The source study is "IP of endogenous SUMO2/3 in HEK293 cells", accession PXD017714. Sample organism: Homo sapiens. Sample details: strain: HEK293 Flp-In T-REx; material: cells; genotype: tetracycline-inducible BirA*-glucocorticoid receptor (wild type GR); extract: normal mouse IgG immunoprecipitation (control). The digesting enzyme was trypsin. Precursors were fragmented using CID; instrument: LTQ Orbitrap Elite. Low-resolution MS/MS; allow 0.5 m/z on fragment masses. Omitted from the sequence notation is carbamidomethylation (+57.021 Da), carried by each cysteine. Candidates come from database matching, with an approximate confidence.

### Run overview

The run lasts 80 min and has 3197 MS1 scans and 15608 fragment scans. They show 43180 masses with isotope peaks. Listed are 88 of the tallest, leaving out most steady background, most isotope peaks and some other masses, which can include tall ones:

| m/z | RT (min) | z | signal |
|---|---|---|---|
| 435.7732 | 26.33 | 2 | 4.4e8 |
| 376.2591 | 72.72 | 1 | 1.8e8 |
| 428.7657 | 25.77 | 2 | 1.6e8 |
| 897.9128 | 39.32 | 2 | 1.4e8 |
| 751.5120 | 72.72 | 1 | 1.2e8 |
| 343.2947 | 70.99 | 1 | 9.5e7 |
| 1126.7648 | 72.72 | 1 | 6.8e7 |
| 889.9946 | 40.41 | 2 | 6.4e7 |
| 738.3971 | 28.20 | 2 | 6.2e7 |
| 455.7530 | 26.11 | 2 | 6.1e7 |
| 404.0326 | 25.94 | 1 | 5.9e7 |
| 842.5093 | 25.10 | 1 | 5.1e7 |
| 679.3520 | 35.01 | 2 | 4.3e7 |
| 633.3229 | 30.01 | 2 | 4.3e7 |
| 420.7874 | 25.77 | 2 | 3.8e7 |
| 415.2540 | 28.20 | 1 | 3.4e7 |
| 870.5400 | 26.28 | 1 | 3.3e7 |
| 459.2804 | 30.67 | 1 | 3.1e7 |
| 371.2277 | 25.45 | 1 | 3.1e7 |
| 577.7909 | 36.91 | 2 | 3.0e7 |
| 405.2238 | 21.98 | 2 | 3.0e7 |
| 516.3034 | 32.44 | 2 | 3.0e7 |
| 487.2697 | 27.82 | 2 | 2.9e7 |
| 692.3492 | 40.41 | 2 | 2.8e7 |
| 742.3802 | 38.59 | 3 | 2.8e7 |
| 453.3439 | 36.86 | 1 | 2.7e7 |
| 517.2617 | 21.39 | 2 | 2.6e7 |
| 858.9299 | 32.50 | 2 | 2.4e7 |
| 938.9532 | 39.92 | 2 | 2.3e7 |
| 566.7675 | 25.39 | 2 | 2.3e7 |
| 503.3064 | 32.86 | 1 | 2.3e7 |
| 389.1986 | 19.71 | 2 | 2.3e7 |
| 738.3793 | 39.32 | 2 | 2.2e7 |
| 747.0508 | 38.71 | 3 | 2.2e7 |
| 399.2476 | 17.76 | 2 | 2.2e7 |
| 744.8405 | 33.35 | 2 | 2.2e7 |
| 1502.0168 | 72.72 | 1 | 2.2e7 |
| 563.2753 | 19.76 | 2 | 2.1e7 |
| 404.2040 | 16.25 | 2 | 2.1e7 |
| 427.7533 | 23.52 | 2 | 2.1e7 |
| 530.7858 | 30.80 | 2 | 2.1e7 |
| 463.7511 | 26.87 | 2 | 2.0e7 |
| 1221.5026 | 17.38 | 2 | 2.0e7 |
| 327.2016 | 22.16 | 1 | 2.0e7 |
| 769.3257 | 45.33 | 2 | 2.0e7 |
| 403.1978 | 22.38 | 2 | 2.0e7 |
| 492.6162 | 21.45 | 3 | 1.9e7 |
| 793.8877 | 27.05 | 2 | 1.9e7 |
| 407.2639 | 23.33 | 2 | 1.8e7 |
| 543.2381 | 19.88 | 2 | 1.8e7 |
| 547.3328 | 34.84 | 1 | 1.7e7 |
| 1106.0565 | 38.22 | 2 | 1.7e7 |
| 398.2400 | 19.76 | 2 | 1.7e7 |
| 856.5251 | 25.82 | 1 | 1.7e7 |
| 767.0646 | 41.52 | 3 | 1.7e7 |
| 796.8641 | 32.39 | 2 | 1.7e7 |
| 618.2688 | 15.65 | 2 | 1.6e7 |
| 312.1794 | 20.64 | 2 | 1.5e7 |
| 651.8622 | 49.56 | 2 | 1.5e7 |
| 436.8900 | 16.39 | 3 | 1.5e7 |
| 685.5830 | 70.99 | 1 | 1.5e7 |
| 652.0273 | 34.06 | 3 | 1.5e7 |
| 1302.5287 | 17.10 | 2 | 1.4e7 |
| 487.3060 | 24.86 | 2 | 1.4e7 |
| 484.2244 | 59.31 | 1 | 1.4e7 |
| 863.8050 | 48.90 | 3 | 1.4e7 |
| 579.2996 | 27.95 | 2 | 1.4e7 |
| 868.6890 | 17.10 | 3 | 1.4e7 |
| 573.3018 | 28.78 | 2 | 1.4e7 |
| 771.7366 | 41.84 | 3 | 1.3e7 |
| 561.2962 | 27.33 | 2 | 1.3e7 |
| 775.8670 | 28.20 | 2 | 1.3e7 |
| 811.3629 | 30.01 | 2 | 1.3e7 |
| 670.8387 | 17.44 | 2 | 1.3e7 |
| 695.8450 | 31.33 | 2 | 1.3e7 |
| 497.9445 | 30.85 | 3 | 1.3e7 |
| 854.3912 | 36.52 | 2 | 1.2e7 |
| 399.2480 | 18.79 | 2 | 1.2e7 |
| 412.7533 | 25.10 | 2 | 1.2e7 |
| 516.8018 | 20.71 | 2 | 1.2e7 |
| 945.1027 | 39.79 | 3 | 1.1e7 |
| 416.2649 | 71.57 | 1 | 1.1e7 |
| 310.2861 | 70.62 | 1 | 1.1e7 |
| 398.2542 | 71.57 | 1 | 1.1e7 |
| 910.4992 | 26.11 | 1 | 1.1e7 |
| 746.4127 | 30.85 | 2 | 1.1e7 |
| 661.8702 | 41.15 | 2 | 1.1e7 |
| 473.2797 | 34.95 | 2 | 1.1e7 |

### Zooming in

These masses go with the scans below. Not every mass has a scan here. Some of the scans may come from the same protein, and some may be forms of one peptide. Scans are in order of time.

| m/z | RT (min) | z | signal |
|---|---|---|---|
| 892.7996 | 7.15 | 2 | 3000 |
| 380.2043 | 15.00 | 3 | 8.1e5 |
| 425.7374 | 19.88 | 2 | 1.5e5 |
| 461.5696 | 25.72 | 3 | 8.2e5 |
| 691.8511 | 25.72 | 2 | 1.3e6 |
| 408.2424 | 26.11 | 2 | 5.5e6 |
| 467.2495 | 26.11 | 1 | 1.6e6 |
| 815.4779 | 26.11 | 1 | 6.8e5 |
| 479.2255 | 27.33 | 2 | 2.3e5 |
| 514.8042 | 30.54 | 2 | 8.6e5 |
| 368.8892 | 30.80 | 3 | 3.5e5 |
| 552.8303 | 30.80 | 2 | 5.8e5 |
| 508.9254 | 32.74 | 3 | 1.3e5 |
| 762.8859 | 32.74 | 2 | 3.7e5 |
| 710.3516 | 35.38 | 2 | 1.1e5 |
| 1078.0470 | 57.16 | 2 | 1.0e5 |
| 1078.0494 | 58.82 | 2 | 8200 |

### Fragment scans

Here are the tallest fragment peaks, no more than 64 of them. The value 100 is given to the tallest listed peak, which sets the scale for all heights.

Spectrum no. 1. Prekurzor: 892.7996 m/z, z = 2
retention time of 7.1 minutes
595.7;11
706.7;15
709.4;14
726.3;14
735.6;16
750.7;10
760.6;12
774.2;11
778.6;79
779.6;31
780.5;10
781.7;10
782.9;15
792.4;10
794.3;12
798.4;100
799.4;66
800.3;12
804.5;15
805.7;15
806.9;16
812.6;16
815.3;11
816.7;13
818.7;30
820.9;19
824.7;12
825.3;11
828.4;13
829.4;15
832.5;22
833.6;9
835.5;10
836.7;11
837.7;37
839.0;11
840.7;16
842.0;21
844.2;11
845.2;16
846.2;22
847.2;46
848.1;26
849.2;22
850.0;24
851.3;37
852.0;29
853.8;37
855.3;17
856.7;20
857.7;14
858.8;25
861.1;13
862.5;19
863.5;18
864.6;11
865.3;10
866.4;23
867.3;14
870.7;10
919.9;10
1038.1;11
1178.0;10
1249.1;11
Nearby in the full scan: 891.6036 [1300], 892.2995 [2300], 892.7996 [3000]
Interpreted peaks: nothing assigned
Best match: no confident match

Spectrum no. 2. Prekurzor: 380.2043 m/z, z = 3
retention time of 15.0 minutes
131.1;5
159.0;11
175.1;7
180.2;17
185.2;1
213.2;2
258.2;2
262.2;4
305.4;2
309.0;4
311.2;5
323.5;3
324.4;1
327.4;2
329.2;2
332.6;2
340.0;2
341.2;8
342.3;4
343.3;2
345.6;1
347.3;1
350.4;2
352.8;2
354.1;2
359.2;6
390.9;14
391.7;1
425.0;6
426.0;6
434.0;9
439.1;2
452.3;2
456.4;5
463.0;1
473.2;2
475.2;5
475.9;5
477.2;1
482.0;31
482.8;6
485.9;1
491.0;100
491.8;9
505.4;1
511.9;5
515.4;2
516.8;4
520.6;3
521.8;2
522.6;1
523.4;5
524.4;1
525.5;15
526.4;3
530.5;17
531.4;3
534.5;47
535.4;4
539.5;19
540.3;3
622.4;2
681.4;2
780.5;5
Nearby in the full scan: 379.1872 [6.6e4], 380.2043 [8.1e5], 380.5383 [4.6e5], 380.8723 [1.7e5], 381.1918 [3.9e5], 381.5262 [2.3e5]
Interpreted peaks:
175.1  y1
180.2  y3^2
262.2  b4^2
341.2  y3-H2O
390.9  b6^2
456.4  y4
523.4  b4
524.4  b4 13C
780.5  b6
Best match: RHKTCPSPR (about even, 60%) or DLNDRPVGPR (less likely, 10%) or something else (less likely, 30%)
Protein: RAS guanyl-releasing protein 4 (RASGRP4, Q8TDF6), if the peptide is right

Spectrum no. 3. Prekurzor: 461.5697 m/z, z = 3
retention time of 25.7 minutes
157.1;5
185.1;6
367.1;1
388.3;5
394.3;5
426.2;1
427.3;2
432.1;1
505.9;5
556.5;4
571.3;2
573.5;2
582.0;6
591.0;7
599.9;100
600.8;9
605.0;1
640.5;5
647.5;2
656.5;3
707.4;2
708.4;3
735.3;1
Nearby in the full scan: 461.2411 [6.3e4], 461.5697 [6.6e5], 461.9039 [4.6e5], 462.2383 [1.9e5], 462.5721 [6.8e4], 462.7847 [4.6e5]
Interpreted peaks:
157.1  y1-H2O
505.9  y8^2
556.5  b9^2
Best match: RTDWTGKEHPR (highly likely, 90%)
Protein: PH-interacting protein (PHIP, Q8WWQ0)

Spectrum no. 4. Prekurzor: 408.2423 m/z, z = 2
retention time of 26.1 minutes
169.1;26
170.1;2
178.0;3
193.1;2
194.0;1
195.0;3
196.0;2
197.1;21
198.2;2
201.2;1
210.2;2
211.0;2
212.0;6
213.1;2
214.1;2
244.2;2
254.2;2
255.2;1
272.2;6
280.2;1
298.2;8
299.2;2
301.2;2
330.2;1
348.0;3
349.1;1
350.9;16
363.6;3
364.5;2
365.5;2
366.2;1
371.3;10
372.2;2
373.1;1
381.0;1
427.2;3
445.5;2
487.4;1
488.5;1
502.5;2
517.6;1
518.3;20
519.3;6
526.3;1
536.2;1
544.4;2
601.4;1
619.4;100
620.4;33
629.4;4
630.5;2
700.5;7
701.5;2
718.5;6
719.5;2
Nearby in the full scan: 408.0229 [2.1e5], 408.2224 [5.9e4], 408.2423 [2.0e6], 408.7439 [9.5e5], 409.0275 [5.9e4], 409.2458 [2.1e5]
Interpreted peaks:
169.1  a2
197.1  b2
272.2  y2
298.2  b3
350.9  y6-H2O^2
371.3  y3
372.2  y3 13C
518.3  y4
519.3  y4 13C
619.4  y5
620.4  y5 13C
700.5  y6-H2O
718.5  y6
719.5  y6 13C
Best match: PVTFVPR (highly likely, 85%) or something else (less likely, 15%)

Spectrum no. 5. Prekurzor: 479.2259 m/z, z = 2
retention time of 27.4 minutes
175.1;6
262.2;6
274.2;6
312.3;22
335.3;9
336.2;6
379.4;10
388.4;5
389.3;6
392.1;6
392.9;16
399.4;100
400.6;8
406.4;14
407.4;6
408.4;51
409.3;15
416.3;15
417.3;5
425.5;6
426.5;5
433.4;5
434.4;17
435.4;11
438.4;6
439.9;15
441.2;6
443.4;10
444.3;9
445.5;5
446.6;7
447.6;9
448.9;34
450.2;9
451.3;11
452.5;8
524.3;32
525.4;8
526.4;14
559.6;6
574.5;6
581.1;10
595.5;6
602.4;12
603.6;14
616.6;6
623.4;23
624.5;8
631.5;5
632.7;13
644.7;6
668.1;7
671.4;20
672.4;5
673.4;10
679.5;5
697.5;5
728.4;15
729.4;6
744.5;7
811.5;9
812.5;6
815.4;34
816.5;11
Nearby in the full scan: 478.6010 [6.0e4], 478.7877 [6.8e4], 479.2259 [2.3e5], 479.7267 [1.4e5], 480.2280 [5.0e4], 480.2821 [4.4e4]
Interpreted peaks:
175.1  y1
262.2  y2
399.4  y7-H2O^2
408.4  y7^2
409.3  y3
416.3  b5-H2O
417.3  b5-H2O 13C
524.3  y4
525.4  y4 13C
671.4  y5
672.4  y5 13C
728.4  y6
729.4  y6 13C
815.4  y7
816.5  y7 13C
Best match: AASGFDFSR (almost certain, 99%)

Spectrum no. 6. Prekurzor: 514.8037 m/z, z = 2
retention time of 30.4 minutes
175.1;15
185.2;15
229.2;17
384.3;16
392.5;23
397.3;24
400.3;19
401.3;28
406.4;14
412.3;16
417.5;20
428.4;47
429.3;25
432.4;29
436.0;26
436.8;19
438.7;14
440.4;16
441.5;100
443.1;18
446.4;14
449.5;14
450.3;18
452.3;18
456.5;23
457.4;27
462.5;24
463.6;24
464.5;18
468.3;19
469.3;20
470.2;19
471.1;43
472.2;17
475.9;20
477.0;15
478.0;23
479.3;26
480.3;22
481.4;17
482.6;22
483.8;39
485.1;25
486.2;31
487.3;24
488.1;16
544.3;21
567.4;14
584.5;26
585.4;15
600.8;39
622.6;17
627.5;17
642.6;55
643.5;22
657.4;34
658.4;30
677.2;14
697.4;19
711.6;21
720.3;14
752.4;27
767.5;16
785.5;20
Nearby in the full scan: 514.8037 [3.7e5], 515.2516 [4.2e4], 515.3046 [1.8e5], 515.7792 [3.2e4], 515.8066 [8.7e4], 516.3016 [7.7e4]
Interpreted peaks:
471.1  b4
472.2  b4 13C
657.4  y5
785.5  y6 or b6
Best match: RSQVWKPK (more likely than not, 65%) or something else (less likely, 35%)
Protein: Methylmalonic aciduria type A protein, mitochondrial (MMAA, Q8IVH4), if the peptide is right

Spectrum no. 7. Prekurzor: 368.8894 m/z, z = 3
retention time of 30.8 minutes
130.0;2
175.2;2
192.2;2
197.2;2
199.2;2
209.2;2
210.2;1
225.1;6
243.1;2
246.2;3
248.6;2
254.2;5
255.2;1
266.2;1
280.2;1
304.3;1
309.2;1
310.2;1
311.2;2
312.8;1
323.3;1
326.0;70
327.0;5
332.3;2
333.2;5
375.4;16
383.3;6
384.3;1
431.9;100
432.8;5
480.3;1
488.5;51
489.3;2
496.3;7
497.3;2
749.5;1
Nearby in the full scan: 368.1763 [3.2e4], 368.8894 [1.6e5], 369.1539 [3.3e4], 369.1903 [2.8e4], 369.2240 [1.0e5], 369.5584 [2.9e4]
Interpreted peaks:
209.2  y3^2
225.1  b2-NH3
431.9  y7^2
488.5  y8^2
Best match: KIAFIDKNR (almost certain, 99%)
Protein: Intraflagellar transport protein 80 homolog (IFT80, Q9P2H3)

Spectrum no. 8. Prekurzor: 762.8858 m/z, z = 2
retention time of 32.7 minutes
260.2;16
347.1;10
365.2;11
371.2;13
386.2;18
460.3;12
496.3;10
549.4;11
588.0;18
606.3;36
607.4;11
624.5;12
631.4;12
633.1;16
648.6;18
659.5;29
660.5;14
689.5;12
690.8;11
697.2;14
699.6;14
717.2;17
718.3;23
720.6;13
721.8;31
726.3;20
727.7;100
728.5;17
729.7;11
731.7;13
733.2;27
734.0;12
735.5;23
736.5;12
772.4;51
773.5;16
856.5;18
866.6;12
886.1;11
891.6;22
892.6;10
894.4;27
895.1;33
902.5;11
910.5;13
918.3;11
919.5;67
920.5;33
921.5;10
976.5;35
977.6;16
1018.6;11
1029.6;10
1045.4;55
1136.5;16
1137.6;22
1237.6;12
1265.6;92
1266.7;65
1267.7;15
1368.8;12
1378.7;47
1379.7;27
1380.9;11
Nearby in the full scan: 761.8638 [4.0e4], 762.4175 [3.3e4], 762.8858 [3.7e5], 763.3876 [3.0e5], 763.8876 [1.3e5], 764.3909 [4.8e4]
Interpreted peaks:
260.2  y2
365.2  b3-NH3
496.3  b4
549.4  y4
606.3  y5
607.4  y5 13C
631.4  a5
659.5  b5
660.5  b5 13C
772.4  b6
773.5  b6 13C
866.6  y7
891.6  a7
902.5  b7-NH3
919.5  b7
920.5  b7 13C
976.5  b8
977.6  b8 13C
1029.6  y8
1136.5  b9
1237.6  a10
1265.6  b10
1266.7  b10 13C
1368.8  y11
1378.7  b11
1379.7  b11 13C
Best match: RPQNYLFGCELK (almost certain, 99%)
Protein: Nucleophosmin (NPM1, P06748)

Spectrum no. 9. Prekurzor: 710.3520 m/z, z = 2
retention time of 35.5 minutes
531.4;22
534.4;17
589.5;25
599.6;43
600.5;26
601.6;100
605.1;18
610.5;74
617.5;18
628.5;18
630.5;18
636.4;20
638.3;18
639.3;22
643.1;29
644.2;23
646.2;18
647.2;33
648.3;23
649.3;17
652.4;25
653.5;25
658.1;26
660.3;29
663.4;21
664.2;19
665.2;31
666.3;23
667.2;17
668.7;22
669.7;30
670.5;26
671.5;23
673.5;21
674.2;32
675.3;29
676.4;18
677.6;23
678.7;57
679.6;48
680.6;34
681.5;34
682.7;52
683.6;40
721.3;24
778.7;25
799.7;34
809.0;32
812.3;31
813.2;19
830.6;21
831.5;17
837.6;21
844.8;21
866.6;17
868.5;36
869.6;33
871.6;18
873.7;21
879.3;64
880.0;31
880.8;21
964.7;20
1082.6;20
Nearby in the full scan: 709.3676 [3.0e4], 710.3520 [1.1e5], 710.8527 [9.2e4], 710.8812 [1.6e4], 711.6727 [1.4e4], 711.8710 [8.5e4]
Interpreted peaks:
534.4  b5-H2O
610.5  y10^2
721.3  y6
868.5  y7
1082.6  y9
Best match: SLHTLFGDELCK (more likely than not, 65%) or something else (less likely, 35%)
Protein: Albumin (ALB, P02769, Bos taurus), a common contaminant, if the peptide is right

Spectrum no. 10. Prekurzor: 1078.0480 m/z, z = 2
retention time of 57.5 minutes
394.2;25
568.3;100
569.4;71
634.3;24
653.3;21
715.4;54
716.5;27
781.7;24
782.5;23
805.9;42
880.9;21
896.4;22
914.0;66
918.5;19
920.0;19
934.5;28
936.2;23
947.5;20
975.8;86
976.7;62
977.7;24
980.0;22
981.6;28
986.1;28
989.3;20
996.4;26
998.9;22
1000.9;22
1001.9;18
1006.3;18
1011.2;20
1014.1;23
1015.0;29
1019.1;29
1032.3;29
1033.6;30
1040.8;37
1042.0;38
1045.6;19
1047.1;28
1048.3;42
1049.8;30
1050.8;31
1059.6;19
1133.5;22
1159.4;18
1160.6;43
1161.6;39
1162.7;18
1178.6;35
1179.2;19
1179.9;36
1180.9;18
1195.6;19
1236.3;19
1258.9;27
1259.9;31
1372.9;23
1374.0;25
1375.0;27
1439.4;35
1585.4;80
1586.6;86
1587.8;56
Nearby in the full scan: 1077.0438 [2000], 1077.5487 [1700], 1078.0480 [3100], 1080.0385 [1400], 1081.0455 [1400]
Interpreted peaks:
653.3  b6
896.4  b9
914.0  y17^2
1179.9  b12
1180.9  b12 13C
1259.9  y11
1374.0  y13
1375.0  y13 13C
Best match: CPAPNLEGGPSVFIFPPN(deam)IK (more likely than not, 75%) or something else (less likely, 25%)

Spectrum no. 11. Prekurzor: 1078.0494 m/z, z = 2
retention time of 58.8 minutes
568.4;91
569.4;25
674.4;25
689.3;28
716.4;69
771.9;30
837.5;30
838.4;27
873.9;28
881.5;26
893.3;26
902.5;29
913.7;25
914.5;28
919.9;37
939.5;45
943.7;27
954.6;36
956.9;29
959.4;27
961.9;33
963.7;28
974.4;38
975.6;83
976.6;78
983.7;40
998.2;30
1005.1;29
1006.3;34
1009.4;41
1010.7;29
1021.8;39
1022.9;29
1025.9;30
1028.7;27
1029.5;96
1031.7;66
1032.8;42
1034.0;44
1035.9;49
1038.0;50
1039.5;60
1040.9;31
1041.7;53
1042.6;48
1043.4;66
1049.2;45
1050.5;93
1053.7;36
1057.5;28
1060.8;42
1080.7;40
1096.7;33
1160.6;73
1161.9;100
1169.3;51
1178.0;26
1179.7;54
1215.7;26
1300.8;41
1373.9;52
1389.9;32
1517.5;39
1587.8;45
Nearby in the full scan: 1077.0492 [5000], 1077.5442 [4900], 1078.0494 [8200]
Interpreted peaks: nothing assigned
Best match: unknown

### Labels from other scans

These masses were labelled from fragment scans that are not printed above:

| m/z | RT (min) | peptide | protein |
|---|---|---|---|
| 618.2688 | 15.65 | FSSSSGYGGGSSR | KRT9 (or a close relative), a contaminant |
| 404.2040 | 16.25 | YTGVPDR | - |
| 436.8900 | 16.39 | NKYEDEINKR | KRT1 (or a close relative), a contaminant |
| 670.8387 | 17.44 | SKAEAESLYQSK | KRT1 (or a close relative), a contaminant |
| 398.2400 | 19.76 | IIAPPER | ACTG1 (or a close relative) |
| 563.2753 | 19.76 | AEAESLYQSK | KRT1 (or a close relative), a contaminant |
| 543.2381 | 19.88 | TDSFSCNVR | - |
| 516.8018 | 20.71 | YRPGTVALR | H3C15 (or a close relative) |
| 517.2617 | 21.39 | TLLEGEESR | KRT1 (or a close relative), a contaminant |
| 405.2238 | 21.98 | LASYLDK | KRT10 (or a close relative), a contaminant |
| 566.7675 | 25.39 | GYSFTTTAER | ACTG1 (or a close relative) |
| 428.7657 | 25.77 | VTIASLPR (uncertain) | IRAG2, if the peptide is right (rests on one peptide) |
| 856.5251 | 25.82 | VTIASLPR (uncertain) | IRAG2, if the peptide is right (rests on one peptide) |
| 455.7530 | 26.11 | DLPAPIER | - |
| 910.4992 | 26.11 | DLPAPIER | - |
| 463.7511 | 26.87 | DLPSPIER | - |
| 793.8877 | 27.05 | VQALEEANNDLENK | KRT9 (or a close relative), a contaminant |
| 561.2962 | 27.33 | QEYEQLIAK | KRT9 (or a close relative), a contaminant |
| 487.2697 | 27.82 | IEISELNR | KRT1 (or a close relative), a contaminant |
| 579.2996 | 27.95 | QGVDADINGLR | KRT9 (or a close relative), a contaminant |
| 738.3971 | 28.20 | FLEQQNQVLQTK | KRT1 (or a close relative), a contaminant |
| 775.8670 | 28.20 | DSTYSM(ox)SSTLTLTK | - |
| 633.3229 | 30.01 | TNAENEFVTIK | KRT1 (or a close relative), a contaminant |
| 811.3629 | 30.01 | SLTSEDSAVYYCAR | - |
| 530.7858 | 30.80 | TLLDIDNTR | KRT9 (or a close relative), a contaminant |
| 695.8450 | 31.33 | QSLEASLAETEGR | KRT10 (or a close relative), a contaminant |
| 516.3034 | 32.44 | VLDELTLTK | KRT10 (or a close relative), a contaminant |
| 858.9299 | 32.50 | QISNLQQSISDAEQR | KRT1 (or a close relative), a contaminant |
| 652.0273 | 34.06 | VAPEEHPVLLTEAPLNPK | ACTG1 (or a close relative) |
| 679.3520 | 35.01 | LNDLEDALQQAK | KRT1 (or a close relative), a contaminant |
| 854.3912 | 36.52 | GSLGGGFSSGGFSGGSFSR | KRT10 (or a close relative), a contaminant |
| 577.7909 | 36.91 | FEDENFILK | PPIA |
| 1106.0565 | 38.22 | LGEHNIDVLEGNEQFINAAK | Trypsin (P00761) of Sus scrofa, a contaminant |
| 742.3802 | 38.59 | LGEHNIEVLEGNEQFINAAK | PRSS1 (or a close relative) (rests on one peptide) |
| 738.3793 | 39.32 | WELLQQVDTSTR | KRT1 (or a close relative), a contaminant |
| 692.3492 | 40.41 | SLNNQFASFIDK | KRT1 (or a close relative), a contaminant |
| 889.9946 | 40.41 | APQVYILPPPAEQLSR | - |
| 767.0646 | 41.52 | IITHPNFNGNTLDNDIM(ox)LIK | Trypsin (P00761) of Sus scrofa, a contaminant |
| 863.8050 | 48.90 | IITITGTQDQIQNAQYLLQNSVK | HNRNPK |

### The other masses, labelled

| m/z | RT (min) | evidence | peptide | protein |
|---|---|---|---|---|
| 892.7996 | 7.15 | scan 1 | not assigned | - |
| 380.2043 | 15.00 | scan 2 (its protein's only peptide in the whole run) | RHKTCPSPR (uncertain) | RASGRP4, if the peptide is right (rests on one peptide) |
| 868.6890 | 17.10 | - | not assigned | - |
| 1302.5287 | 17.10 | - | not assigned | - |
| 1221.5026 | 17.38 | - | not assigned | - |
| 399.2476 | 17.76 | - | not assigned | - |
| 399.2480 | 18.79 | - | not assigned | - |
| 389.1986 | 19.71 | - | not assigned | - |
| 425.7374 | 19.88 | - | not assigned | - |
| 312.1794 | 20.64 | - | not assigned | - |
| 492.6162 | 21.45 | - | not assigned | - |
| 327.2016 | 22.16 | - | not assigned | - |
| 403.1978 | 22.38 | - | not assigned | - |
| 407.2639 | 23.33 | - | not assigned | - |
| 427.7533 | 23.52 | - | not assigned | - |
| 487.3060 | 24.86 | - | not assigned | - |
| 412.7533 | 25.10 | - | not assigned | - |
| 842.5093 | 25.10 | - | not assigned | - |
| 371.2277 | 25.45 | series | probably an ethoxylated polymer, one of a series with steps of C2H4O | - |
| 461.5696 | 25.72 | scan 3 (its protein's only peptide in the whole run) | RTDWTGKEHPR | PHIP (rests on one peptide) |
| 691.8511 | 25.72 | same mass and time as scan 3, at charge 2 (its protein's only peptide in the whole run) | RTDWTGKEHPR | PHIP (rests on one peptide) |
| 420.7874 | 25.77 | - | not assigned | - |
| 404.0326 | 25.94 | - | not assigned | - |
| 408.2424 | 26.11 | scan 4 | PVTFVPR | - |
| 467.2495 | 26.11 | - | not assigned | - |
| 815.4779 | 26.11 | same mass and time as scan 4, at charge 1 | PVTFVPR | - |
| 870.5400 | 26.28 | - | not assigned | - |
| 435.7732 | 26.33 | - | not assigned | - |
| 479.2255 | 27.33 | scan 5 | AASGFDFSR | - |
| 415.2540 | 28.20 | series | probably an ethoxylated polymer, one of a series with steps of C2H4O | - |
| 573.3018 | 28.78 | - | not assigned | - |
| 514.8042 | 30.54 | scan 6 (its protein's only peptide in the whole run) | RSQVWKPK (uncertain) | MMAA, if the peptide is right (rests on one peptide) |
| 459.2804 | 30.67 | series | probably an ethoxylated polymer, one of a series with steps of C2H4O | - |
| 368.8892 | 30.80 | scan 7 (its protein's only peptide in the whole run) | KIAFIDKNR | IFT80 (rests on one peptide) |
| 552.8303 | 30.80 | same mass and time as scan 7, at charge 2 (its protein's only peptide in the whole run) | KIAFIDKNR | IFT80 (rests on one peptide) |
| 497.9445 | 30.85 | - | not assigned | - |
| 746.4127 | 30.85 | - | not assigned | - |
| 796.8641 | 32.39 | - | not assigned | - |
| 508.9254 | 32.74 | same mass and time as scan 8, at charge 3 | RPQNYLFGCELK | NPM1 |
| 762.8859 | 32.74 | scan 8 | RPQNYLFGCELK | NPM1 |
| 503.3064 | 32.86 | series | probably an ethoxylated polymer, one of a series with steps of C2H4O | - |
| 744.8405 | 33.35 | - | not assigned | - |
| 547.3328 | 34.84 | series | probably an ethoxylated polymer, one of a series with steps of C2H4O | - |
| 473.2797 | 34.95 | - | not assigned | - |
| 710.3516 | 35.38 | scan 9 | SLHTLFGDELCK (uncertain) | ALB of Bos taurus, a contaminant, if the peptide is right |
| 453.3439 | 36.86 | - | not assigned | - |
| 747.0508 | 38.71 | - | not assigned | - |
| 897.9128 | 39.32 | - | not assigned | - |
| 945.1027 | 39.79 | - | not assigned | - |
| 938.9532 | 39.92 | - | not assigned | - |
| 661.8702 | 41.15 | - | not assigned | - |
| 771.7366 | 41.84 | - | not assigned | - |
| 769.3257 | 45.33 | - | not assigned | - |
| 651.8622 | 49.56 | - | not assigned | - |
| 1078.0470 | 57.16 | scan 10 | CPAPNLEGGPSVFIFPPN(deam)IK (uncertain) | - |
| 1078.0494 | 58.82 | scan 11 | not assigned | - |
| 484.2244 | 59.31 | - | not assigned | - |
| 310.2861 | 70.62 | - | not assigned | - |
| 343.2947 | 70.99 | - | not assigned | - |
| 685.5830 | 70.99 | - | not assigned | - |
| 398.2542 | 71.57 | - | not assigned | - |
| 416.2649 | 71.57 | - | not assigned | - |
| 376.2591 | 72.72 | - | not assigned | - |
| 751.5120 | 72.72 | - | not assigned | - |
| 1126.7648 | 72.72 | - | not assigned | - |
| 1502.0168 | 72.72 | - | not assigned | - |